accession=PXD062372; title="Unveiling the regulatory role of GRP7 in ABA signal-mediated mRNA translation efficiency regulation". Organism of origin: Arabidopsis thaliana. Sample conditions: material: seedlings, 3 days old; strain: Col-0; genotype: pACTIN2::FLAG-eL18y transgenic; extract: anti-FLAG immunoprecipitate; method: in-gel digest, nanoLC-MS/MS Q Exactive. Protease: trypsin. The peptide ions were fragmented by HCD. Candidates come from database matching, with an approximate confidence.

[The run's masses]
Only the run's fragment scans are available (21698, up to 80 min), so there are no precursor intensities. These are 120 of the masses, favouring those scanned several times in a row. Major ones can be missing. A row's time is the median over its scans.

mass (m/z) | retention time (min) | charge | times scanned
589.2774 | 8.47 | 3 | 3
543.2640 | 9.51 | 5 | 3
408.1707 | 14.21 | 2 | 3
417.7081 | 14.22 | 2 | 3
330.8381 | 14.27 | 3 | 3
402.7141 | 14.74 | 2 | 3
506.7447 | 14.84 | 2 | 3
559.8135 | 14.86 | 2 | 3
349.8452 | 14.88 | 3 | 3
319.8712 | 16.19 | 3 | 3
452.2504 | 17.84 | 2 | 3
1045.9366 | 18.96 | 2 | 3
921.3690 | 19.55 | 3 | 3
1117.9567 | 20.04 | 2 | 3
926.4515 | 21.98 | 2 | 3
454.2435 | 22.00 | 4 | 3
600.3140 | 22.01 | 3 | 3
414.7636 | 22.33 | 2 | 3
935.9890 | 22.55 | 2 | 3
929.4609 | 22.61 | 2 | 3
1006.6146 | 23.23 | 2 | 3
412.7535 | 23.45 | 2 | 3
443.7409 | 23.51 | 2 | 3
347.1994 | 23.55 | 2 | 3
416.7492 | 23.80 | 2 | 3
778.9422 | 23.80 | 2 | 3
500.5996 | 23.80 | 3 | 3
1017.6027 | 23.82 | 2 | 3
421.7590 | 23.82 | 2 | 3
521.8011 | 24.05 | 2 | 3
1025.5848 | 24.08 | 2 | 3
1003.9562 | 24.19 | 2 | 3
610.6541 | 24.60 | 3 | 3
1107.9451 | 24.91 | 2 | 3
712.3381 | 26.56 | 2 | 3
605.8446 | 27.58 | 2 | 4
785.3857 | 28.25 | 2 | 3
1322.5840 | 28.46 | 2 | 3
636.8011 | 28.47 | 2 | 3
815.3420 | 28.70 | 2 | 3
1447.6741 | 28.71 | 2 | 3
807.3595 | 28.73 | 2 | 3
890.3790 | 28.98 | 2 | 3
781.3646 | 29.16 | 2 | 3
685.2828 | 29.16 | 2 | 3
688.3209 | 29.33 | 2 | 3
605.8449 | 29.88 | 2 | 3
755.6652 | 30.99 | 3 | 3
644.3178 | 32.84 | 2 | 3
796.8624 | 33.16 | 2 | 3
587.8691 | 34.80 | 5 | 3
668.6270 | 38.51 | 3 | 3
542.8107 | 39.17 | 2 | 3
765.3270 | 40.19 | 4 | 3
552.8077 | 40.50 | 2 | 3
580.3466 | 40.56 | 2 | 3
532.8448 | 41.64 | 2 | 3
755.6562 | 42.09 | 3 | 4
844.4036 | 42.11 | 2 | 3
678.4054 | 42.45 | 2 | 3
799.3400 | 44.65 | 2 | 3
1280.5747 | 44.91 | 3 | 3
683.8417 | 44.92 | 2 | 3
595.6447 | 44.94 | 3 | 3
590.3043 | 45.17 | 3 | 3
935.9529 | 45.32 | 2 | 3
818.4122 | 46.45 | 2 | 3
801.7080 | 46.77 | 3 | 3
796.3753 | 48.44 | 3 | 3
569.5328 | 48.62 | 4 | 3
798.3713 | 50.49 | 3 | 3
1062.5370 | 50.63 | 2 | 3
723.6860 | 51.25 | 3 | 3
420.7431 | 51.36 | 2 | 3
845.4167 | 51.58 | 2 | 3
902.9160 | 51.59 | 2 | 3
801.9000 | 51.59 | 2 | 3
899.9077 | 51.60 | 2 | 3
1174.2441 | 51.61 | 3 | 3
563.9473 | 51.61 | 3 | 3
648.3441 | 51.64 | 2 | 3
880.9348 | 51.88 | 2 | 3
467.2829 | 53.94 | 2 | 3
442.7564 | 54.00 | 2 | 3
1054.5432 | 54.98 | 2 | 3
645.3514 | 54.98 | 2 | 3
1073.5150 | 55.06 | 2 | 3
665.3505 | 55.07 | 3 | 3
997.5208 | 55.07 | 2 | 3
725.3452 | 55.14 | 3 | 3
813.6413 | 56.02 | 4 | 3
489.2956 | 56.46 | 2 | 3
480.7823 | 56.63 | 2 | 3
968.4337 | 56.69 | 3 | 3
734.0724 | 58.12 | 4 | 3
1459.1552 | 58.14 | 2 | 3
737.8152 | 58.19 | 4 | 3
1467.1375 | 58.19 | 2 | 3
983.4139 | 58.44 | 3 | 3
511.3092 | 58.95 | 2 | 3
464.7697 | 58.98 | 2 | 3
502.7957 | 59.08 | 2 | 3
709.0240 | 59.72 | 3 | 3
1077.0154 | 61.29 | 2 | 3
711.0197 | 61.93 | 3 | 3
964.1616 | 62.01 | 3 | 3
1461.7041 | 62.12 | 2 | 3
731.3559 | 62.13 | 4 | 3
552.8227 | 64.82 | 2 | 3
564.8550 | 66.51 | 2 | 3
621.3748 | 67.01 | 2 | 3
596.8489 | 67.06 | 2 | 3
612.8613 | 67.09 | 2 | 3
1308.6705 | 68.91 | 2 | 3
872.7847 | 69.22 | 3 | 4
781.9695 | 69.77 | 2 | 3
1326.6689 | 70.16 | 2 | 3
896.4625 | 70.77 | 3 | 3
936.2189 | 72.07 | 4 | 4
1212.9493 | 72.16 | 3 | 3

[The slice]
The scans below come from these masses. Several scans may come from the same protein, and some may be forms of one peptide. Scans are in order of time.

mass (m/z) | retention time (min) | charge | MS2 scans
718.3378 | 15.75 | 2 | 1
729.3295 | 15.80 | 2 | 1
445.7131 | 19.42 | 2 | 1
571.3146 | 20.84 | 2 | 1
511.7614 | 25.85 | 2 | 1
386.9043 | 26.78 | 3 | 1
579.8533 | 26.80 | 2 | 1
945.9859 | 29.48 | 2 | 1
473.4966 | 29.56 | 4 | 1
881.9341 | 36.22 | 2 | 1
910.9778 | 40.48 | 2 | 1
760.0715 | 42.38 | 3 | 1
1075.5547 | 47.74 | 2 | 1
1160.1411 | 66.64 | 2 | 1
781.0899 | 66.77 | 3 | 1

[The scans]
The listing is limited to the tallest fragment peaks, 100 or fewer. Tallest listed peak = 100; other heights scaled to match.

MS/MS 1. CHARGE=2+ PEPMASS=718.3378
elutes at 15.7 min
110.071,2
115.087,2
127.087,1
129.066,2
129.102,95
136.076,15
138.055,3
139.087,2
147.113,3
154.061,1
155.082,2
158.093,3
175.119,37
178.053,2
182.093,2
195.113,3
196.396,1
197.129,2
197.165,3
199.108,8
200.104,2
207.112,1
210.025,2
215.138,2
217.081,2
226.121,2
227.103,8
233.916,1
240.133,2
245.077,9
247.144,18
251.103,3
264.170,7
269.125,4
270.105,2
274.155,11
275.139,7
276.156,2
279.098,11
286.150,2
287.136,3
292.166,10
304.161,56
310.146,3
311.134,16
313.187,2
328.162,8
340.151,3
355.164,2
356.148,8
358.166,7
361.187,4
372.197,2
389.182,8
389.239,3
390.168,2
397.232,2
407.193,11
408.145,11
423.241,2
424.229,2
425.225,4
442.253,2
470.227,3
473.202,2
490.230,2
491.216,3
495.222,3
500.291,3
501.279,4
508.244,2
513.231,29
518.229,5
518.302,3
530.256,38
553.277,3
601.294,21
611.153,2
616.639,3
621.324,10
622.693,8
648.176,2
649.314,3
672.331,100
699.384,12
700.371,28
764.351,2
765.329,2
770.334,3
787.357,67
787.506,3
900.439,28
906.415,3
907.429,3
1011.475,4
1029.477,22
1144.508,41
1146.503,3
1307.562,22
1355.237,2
Shortlist: {"KYDEIDAAPEER": "firm"}
From: Elongation factor Tu, chloroplastic (TUFA, P17745)
Fragment ions:
136.076	imm. Y
158.093	y1-NH3
175.119	y1
199.108	internal-PE-CO
217.081	internal-DE-CO
227.103	internal-PE
240.133	internal-AAP
245.077	internal-DE
251.103	internal-YD-CO
264.170	a2
274.155	b2-H2O
275.139	b2-NH3
279.098	internal-YD
286.150	y2-H2O
287.136	y2-NH3
292.166	b2
304.161	y2
389.182	b3-H2O
390.168	b3-NH3
407.193	b3
513.231	y4-NH3
518.229	b4-H2O
530.256	y4
601.294	y5
621.324	a5
649.314	b5
672.331	y6
764.351	b6
770.334	y7-NH3
787.357	y7
900.439	y8
906.415	b8
1011.475	y9-H2O
1029.477	y9
1144.508	y10
1307.562	y11

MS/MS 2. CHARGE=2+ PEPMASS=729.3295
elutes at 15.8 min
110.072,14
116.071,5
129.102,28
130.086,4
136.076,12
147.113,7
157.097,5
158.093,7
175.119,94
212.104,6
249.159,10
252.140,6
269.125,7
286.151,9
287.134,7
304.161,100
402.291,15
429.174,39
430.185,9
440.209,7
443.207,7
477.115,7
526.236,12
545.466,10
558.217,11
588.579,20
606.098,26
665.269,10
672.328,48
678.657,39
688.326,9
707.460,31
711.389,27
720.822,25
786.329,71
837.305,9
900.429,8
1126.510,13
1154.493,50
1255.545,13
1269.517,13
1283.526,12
Compared with scan 1, this peptide measures about 21.98 Da heavier. The peaks in common include that scan's y1, y2, y6 and y8. Moved by the same mass: scan 1's b3 to 429.174, b6 to 786.329.
Shortlist: {"KYDEIDAAPEER and a sodium ion in place of a proton (+21.982 Da), position not fixed by the fragments": "good"}
From: Elongation factor Tu, chloroplastic (TUFA, P17745)
Fragment ions:
136.076	imm. Y
158.093	y1-NH3
175.119	y1
286.151	y2-H2O
287.134	y2-NH3
304.161	y2
429.174	b3
558.217	b4
665.269	y11²⁺
672.328	y6
720.822	precursor-NH3²⁺
786.329	b6
900.429	y8
1154.493	b10
1255.545	a11
1283.526	b11

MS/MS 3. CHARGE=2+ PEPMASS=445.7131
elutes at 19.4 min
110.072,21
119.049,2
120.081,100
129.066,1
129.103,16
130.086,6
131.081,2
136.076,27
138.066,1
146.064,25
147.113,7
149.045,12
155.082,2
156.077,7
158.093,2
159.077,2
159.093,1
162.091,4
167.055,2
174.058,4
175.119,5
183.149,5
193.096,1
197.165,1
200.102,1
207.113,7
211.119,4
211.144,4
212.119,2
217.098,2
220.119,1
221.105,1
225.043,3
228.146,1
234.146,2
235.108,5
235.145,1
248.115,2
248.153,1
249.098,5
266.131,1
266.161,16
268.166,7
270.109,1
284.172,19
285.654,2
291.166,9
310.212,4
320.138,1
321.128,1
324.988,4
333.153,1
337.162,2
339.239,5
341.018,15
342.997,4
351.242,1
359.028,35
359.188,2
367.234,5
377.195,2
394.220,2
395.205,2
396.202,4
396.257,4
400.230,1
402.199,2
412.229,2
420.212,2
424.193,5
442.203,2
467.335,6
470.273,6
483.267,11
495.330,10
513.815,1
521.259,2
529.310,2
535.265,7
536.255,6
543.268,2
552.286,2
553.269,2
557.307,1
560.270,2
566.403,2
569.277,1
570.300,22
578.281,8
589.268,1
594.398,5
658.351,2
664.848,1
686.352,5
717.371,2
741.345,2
Shortlist: {"(+42.01)-MFSAQHK": "firm"}
From: Small ribosomal subunit protein eS7z (RPS7A, Q9C514)
Fragment ions:
110.072	imm. H
120.081	imm. F
129.103	y1-H2O
130.086	y1-NH3
131.081	internal-SA-CO
146.064	a1
147.113	y1
159.077	internal-SA
174.058	b1
200.102	internal-AQ
207.113	internal-FS-CO
217.098	internal-FS-H2O
235.108	internal-FS
266.161	y2-H2O
284.172	y2
285.654	y5²⁺
321.128	b2
337.162	internal-AQH
359.188	y6²⁺
394.220	y3-H2O
395.205	y3-NH3
412.229	y3
424.193	internal-SAQH
483.267	y4
552.286	y5-H2O
553.269	y5-NH3
570.300	y5
717.371	y6
Probably mixed in: KGPLVVYGTEGSK, charge 3, m/z 445.58; its peaks: y2 234.146, y3 291.166, y4 420.212, b5 495.330, y5 521.259, y6 578.281, b6 594.398, y7 741.345

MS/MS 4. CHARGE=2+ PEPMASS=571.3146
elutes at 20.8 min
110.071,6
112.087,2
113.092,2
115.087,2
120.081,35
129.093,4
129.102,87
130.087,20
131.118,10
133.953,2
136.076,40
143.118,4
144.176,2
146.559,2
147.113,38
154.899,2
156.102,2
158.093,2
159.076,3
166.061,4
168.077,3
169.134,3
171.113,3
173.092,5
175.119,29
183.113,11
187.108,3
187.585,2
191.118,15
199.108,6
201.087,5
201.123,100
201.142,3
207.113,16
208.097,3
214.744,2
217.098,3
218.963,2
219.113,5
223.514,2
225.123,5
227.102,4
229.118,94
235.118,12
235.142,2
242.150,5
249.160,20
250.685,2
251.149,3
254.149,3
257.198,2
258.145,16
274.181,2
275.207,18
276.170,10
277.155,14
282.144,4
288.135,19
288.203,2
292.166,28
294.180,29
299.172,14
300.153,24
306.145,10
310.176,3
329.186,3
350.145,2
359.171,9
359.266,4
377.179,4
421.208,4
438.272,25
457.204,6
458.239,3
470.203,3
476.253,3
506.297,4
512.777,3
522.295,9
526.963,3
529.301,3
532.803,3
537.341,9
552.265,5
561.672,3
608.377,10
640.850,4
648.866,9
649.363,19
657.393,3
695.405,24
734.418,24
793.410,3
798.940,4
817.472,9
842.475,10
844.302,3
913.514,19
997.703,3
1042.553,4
Shortlist: {"VEAFSAVYKK": "firm"}
From: Small ribosomal subunit protein eS7z (RPS7A, Q9C514)
Fragment ions:
120.081	imm. F
129.102	y1-H2O
130.087	y1-NH3
136.076	imm. Y
143.118	internal-AV-CO
147.113	y1
159.076	internal-SA
171.113	internal-AV
173.092	internal-EA-CO
191.118	internal-AF-CO
201.087	internal-EA
201.123	a2
219.113	internal-AF
229.118	b2
257.198	y2-H2O
258.145	internal-SAV
275.207	y2
282.144	b3-H2O
288.135	internal-AFS-H2O
292.166	internal-YK
300.153	b3
306.145	internal-AFS
377.179	internal-AFSA
421.208	internal-SAVY
438.272	y3
512.777	y9-H2O²⁺
537.341	y4
608.377	y5
695.405	y6
842.475	y7
913.514	y8
1042.553	y9

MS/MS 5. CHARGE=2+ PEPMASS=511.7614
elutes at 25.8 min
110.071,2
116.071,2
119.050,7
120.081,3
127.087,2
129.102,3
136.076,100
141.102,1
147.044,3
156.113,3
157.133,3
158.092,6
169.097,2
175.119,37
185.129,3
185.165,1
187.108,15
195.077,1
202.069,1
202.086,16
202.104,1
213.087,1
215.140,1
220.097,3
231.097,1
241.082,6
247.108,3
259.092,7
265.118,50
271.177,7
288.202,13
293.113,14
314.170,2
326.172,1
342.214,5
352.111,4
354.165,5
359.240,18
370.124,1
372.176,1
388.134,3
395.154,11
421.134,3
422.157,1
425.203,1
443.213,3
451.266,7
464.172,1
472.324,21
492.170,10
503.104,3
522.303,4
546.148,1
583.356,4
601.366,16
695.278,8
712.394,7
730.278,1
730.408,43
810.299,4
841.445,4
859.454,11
Shortlist: {"YEEVLDVR": "good"}
From: Pentatricopeptide repeat-containing protein At3g14730 (PCMP-E31, Q9LUC2)
Fragment ions:
136.076	imm. Y
158.092	y1-NH3
175.119	y1
231.097	internal-EE-CO
241.082	internal-EE-H2O
259.092	internal-EE
265.118	a2
293.113	b2
422.157	b3
583.356	y5-H2O
601.366	y5
712.394	y6-H2O
730.408	y6
841.445	y7-H2O
859.454	y7

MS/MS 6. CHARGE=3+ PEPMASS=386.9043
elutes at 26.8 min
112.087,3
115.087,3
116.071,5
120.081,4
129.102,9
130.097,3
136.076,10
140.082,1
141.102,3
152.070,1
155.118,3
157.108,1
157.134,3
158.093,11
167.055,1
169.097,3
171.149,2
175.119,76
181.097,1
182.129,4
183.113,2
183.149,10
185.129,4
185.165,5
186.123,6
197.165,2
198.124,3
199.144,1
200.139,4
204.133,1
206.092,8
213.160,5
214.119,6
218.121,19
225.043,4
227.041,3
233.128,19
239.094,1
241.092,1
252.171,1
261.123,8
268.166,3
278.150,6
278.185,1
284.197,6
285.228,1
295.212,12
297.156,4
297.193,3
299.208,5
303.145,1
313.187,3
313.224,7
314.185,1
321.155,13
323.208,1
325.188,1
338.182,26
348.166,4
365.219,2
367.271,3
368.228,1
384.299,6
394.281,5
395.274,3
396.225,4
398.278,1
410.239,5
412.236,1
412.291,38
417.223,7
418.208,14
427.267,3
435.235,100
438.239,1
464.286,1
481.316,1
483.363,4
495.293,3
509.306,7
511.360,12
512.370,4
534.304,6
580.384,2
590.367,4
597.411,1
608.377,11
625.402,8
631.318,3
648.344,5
Shortlist: {"KAIVVNVPYR": "firm"}
From: Small ribosomal subunit protein eS7z (RPS7A, Q9C514)
Fragment ions:
112.087	imm. R-NH3
136.076	imm. Y
157.108	y1-H2O
157.134	internal-AI-CO
158.093	y1-NH3
171.149	internal-VV-CO
175.119	y1
182.129	b2-H2O
183.113	b2-NH3
185.129	internal-AI
185.165	internal-IV-CO
186.123	internal-VN-CO
199.144	internal-VV
200.139	b2
213.160	internal-IV
214.119	internal-VN
218.121	y3²⁺
233.128	internal-PY-CO
261.123	internal-PY
284.197	internal-AIV
285.228	a3
295.212	b3-H2O
313.187	internal-VVN
313.224	b3
321.155	y2-NH3
338.182	y2
384.299	a4
394.281	b4-H2O
410.239	internal-VNVP
412.291	b4
417.223	y3-H2O
418.208	y3-NH3
435.235	y3
483.363	a5
511.360	b5
534.304	y4
597.411	a6
608.377	b6-NH3
625.402	b6
631.318	y5-NH3
648.344	y5

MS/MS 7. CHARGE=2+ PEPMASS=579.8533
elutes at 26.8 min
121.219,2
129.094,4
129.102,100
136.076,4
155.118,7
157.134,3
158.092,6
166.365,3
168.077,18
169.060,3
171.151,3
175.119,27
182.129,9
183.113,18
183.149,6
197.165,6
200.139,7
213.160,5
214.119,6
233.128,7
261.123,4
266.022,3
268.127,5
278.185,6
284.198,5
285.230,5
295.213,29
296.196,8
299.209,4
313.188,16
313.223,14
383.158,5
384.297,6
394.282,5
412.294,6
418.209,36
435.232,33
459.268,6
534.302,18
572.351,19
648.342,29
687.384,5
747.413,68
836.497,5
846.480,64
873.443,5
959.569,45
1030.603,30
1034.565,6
The same neutral mass as scan 6, in a different charge state and at about the same time. Recurring here: scan 6's b2, b3, b4, y1, y3, y4 and y5.
Shortlist: {"KAIVVNVPYR": "firm"}
From: Small ribosomal subunit protein eS7z (RPS7A, Q9C514)
Fragment ions:
136.076	imm. Y
158.092	y1-NH3
175.119	y1
182.129	b2-H2O
183.113	b2-NH3
200.139	b2
213.160	internal-IV
214.119	internal-VN
233.128	internal-PY-CO
261.123	internal-PY
284.198	internal-AIV
285.230	a3
295.213	b3-H2O
296.196	b3-NH3
313.188	internal-VVN
313.223	b3
384.297	a4
394.282	b4-H2O
412.294	b4
418.209	y3-NH3
435.232	y3
534.302	y4
648.342	y5
747.413	y6
846.480	y7
959.569	y8
1030.603	y9

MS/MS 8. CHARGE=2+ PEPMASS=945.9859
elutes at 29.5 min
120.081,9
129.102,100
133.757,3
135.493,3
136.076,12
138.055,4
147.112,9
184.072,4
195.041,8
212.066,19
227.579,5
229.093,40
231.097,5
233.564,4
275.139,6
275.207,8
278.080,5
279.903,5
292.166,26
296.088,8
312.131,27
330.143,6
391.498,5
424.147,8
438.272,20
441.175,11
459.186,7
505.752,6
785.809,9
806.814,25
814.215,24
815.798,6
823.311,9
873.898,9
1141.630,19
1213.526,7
Against scan 4, the neutral mass is about 749.34 Da heavier. Shared peaks include scan 4's y1, y2 and y3.
Shortlist: {"NNTEYKVEAFSAVYKK": "good"}
From: Small ribosomal subunit protein eS7z (RPS7A, Q9C514)
Fragment ions:
120.081	imm. F
129.102	y1-H2O
136.076	imm. Y
147.112	y1
212.066	b2-NH3
229.093	b2
275.207	y2
312.131	b3-H2O
330.143	b3
438.272	y3
441.175	b4-H2O
459.186	b4
1141.630	y10

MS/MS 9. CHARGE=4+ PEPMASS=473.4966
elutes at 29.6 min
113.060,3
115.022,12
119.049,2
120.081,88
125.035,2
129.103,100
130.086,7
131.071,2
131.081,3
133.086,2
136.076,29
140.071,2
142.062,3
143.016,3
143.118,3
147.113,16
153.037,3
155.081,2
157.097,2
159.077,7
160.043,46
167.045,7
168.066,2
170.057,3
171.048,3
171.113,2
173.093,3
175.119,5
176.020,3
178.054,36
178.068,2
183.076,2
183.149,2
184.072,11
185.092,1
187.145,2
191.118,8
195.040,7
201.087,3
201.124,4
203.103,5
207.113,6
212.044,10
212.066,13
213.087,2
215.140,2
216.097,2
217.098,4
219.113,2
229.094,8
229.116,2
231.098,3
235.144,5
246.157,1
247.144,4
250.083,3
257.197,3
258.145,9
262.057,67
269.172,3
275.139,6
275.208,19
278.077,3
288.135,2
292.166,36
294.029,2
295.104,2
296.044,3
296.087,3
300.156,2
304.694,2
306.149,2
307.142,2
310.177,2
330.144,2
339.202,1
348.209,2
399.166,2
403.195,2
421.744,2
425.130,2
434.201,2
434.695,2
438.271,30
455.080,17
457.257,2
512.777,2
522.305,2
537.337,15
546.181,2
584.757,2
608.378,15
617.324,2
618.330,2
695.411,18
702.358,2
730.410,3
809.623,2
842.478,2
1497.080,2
The same neutral mass as scan 8, at another charge and at about the same time. The peaks in common include that scan's b2, b3, y1, y2 and y3.
Shortlist: {"NNTEYKVEAFSAVYKK": "firm"}
From: Small ribosomal subunit protein eS7z (RPS7A, Q9C514)
Fragment ions:
120.081	imm. F
129.103	y1-H2O
130.086	y1-NH3
136.076	imm. Y
147.113	y1
212.066	b2-NH3
229.094	b2
257.197	y2-H2O
258.145	internal-SAV
269.172	y4²⁺
275.208	y2
300.156	internal-VEA
304.694	y5²⁺
330.144	b3
339.202	y6-H2O²⁺
348.209	y6²⁺
421.744	y7²⁺
438.271	y3
457.257	y8²⁺
512.777	y9-H2O²⁺
537.337	y4
608.378	y5
695.411	y6
842.478	y7

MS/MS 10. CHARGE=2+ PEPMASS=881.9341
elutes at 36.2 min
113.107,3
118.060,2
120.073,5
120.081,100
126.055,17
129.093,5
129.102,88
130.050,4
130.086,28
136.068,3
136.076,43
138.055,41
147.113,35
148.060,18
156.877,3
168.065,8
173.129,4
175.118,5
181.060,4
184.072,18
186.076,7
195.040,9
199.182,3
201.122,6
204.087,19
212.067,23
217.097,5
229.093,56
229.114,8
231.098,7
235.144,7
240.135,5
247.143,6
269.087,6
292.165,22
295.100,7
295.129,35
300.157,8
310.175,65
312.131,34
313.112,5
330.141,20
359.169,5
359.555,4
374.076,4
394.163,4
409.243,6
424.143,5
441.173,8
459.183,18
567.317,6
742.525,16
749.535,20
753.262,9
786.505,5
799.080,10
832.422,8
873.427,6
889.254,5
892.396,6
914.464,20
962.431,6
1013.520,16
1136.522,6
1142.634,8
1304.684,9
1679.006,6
Relative to scan 8, the neutral mass is about 128.10 Da lighter. Recurring here: scan 8's b2, b3, b4 and y1. Shifted by that mass: scan 8's y3 to 310.175 (y2 here), y10 to 1013.520 (y9 here).
Shortlist: {"NNTEYKVEAFSAVYK": "firm"}
From: Small ribosomal subunit protein eS7z (RPS7A, Q9C514)
Fragment ions:
120.081	imm. F
129.102	y1-H2O
130.086	y1-NH3
136.076	imm. Y
147.113	y1
212.067	b2-NH3
229.093	b2
231.098	internal-TE
292.165	y2-H2O
300.157	internal-VEA
310.175	y2
312.131	b3-H2O
313.112	b3-NH3
330.141	b3
394.163	internal-TEY
409.243	y3
441.173	b4-H2O
459.183	b4
567.317	y5
873.427	precursor-NH3²⁺
914.464	y8
1013.520	y9
1304.684	y11

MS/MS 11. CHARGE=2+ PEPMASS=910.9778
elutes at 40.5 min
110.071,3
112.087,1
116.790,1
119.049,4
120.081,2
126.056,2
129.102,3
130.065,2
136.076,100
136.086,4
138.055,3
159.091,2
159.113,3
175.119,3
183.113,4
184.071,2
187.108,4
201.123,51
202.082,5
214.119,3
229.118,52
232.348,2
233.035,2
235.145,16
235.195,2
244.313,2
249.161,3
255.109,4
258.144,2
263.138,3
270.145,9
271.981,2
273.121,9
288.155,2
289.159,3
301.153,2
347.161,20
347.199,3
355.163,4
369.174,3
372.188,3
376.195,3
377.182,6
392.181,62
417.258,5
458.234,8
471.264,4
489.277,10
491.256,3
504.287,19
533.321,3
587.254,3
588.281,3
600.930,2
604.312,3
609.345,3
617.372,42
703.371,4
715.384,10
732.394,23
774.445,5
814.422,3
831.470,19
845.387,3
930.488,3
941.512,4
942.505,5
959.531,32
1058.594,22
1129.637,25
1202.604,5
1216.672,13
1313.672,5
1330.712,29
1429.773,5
Shortlist: {"DLYVNSAVQVDISGGRK": "firm"}
From: Small ribosomal subunit protein eS7z (RPS7A, Q9C514)
Fragment ions:
112.087	imm. R-NH3
129.102	y1-H2O
136.076	imm. Y
184.071	internal-NS-H2O
201.123	a2
202.082	internal-NS
214.119	internal-VN
229.118	b2
235.145	internal-YV-CO
255.109	internal-NSA-H2O
258.144	internal-SAV
263.138	internal-YV
273.121	internal-NSA
372.188	internal-VNSA
377.182	internal-YVN
392.181	b3
417.258	y4
471.264	y9-H2O²⁺
491.256	b4
504.287	y5
617.372	y6
715.384	y14²⁺
732.394	y7
831.470	y8
845.387	b8-NH3
941.512	y9-H2O
942.505	y9-NH3
959.531	y9
1058.594	y10
1129.637	y11
1216.672	y12
1313.672	y13-NH3
1330.712	y13
1429.773	y14

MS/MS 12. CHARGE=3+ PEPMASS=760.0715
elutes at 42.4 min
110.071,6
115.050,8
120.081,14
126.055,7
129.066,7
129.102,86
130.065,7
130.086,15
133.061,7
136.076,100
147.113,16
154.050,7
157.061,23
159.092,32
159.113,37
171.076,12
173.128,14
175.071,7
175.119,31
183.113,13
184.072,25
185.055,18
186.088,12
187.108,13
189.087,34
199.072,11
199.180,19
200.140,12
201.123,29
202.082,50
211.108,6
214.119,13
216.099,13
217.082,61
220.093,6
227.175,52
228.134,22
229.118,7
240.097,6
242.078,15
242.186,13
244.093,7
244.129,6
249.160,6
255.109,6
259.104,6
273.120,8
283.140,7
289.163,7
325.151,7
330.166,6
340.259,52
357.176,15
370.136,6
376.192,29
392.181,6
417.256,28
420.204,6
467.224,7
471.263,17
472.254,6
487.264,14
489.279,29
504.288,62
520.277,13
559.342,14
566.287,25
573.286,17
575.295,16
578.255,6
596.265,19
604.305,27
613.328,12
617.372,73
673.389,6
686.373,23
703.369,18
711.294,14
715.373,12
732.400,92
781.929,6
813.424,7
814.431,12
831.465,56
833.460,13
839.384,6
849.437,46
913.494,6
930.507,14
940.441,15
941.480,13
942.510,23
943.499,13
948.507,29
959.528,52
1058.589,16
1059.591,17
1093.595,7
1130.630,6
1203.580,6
Compared with scan 11, the neutral mass is about 457.25 Da heavier. Shared peaks include scan 11's y4, y5, y6, y7, y8, y9 and y10. Moved by the same mass: scan 11's b2 to 686.373 (b6 here), b3 to 849.437 (b7 here), b4 to 948.507 (b8 here).
Shortlist: {"SELKDLYVNSAVQVDISGGRK": "firm"}
From: Small ribosomal subunit protein eS7z (RPS7A, Q9C514)
Fragment ions:
115.050	internal-GG
129.102	y1-H2O
130.086	y1-NH3
136.076	imm. Y
147.113	y1
173.128	internal-IS-CO
183.113	internal-IS-H2O
184.072	internal-NS-H2O
189.087	a2
199.072	b2-H2O
200.140	internal-VQ-CO
201.123	internal-IS
202.082	internal-NS
214.119	internal-VN
217.082	b2
228.134	internal-VQ
229.118	internal-DL
242.186	internal-LK
244.129	internal-KD
255.109	internal-NSA-H2O
273.120	internal-NSA
330.166	b3
392.181	internal-DLY
417.256	y4
471.263	y9-H2O²⁺
487.264	y5-NH3
504.288	y5
520.277	internal-KDLY
566.287	b10-H2O²⁺
573.286	b5
575.295	b10²⁺
617.372	y6
686.373	b6
715.373	y7-NH3
732.400	y7
814.431	y8-NH3
831.465	y8
849.437	b7
942.510	y9-NH3
948.507	b8
959.528	y9
1058.589	y10
1059.591	y10 iso1
1203.580	b11-NH3

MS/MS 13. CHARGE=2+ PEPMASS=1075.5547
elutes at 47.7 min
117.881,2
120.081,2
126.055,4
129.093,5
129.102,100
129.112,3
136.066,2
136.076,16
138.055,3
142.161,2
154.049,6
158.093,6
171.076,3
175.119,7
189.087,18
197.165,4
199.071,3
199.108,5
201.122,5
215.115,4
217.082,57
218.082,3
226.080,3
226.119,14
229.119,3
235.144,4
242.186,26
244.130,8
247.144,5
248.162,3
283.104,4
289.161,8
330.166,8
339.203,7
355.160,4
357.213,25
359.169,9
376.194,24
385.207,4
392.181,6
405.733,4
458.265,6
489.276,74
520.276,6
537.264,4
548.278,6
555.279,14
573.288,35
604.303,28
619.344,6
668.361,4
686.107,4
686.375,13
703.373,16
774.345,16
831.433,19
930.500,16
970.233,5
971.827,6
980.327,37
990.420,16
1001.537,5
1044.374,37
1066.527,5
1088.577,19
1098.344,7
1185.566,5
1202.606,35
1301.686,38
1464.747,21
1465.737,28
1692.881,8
Against scan 12, the neutral mass is about 128.10 Da lighter. Recurring here: that scan's b2, b3, b5 and b6. Shifted by that mass: that scan's y4 to 289.161 (y3 here), y5 to 376.194 (y4 here), y6 to 489.276 (y5 here), y7 to 604.303 (y6 here), y8 to 703.373 (y7 here).
Shortlist: {"SELKDLYVNSAVQVDISGGR": "firm"}
From: Small ribosomal subunit protein eS7z (RPS7A, Q9C514)
Fragment ions:
129.112	imm. R
136.076	imm. Y
158.093	y1-NH3
175.119	y1
189.087	a2
199.071	b2-H2O
201.122	internal-IS
215.115	y2-NH3
217.082	b2
229.119	internal-DL
242.186	internal-LK
244.130	internal-KD
289.161	y3
330.166	b3
357.213	internal-LKD
359.169	y4-NH3
376.194	y4
392.181	internal-DLY
458.265	b4
489.276	y5
520.276	internal-KDLY
555.279	b5-H2O
573.288	b5
604.303	y6
668.361	b6-H2O
686.375	b6
703.373	y7
831.433	y8
930.500	y9
1001.537	y10
1088.577	y11
1202.606	y12
1301.686	y13
1464.747	y14

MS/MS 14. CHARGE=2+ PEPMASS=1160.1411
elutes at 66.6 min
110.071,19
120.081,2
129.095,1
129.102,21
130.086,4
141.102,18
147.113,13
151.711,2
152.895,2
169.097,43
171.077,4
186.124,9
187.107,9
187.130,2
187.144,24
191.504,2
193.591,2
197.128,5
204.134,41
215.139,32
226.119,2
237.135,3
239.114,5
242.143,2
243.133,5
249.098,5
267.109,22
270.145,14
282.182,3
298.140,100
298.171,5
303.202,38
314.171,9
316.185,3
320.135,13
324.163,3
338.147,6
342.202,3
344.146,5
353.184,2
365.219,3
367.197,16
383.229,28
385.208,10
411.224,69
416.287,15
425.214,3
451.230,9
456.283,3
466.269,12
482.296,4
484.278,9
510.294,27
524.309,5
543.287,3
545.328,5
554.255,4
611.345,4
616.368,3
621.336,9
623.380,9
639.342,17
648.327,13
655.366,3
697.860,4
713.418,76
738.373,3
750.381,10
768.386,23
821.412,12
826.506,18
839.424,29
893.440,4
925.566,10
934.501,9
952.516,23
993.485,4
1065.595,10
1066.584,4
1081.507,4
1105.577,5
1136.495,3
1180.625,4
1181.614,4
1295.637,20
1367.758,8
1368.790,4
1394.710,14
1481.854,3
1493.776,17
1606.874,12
Shortlist: {"TLTSVHEAILDDVVLPAEIVGK": "firm"}
From: Small ribosomal subunit protein eS7z (RPS7A, Q9C514)
Fragment ions:
110.071	imm. H
129.102	y1-H2O
130.086	y1-NH3
141.102	internal-PA-CO
147.113	y1
169.097	internal-PA
186.124	y2-H2O
187.107	y2-NH3
187.130	y2-H2O iso1
187.144	a2
197.128	b2-H2O
204.134	y2
215.139	b2
237.135	internal-VH
239.114	internal-HE-CO
243.133	internal-EI
249.098	internal-HE-H2O
267.109	internal-HE
282.182	internal-LPA
298.140	internal-PAE
298.171	b3-H2O
303.202	y3
314.171	internal-EAI
316.185	b3
320.135	internal-HEA-H2O
324.163	internal-SVH
338.147	internal-HEA
342.202	internal-ILD
344.146	internal-LDD
385.208	b4-H2O
411.224	internal-LPAE
416.287	y4
425.214	internal-TSVH
451.230	internal-HEAI
484.278	b5-H2O
510.294	internal-PAEIV
545.328	y5
616.368	y6
621.336	b6-H2O
639.342	b6
648.327	b12²⁺
697.860	b13²⁺
713.418	y7
750.381	b7-H2O
768.386	b7
821.412	b8-H2O
826.506	y8
839.424	b8
925.566	y9
934.501	b9-H2O
952.516	b9
1065.595	b10
1180.625	b11
1295.637	b12
1367.758	y13
1394.710	b13
1493.776	b14
1606.874	b15

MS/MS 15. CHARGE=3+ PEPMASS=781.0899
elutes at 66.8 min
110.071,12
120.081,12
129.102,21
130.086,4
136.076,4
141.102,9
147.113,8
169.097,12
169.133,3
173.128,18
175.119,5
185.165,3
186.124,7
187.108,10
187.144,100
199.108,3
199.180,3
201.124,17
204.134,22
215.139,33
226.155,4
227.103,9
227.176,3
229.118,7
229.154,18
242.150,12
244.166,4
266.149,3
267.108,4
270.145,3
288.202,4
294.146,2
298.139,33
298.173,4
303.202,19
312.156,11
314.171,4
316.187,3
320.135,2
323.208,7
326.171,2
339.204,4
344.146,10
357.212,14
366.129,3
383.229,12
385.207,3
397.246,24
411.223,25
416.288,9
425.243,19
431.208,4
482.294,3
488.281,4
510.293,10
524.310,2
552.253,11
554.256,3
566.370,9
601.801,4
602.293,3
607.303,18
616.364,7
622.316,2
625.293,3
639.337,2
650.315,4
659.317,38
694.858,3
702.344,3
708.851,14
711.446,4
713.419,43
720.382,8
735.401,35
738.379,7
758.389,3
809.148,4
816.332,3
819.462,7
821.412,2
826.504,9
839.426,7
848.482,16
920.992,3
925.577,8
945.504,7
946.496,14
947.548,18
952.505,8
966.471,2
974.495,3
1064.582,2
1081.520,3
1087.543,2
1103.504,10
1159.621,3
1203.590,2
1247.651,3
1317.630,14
Against scan 14, this peptide measures about 21.98 Da heavier. The peaks in common include that scan's y1, y2, y3, y4, y6, y7, y8 and y9. Moved by the same mass, divided by the ion's charge: scan 14's b12 to 1317.630, b12²⁺ to 659.317, b13²⁺ to 708.851.
Shortlist: {"TLTSVHEAILDDVVLPAEIVGK, carrying a sodium ion in place of a proton (+21.982 Da) at an undetermined site": "good"}
From: Small ribosomal subunit protein eS7z (RPS7A, Q9C514)
Fragment ions:
110.071	imm. H
129.102	y1-H2O
130.086	y1-NH3
141.102	internal-PA-CO
147.113	y1
169.097	internal-PA
186.124	y2-H2O
187.108	y2-NH3
187.144	a2
199.180	internal-IL-CO
204.134	y2
215.139	b2
227.176	internal-IL
267.108	internal-HE
298.139	internal-PAE
298.173	b3-H2O
303.202	y3
314.171	internal-EAI
316.187	b3
357.212	y7²⁺
366.129	internal-LD(+21.98)D
385.207	b4-H2O
411.223	internal-LPAE
416.288	y4
510.293	internal-PAEIV
601.801	b11²⁺
616.364	y6
639.337	b6
650.315	b12-H2O²⁺
659.317	b12²⁺
708.851	b13²⁺
713.419	y7
758.389	b14²⁺
821.412	b8-H2O
826.504	y8
839.426	b8
925.577	y9
952.505	b9
1317.630	b12

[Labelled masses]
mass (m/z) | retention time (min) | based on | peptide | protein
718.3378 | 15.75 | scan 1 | KYDEIDAAPEER | TUFA
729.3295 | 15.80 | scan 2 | KYDEIDAAPEER, carrying a sodium ion in place of a proton (+21.982 Da) at an undetermined site | TUFA
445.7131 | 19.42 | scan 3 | (+42.01)-MFSAQHK | RPS7A
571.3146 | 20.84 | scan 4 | VEAFSAVYKK | RPS7A
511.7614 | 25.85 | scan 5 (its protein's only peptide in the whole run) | YEEVLDVR | PCMP-E31 (rests on one peptide)
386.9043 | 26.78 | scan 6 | KAIVVNVPYR | RPS7A
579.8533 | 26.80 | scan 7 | KAIVVNVPYR | RPS7A
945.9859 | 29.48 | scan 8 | NNTEYKVEAFSAVYKK | RPS7A
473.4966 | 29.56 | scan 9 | NNTEYKVEAFSAVYKK | RPS7A
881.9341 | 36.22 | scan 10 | NNTEYKVEAFSAVYK | RPS7A
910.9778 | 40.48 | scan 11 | DLYVNSAVQVDISGGRK | RPS7A
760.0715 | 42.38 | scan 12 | SELKDLYVNSAVQVDISGGRK | RPS7A
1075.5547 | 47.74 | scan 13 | SELKDLYVNSAVQVDISGGR | RPS7A
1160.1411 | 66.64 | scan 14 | TLTSVHEAILDDVVLPAEIVGK | RPS7A
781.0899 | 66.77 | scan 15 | TLTSVHEAILDDVVLPAEIVGK, carrying a sodium ion in place of a proton (+21.982 Da) at an undetermined site | RPS7A

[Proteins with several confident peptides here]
- Scans 3, 4, 6, 7, 8, 9, 10, 11, 12, 13, 14 and 15: 9 peptides of Small ribosomal subunit protein eS7z (RPS7A, Q9C514). These scans cover residues 1-7, 39-68, 118-139 and 161-176 of its 191 residues.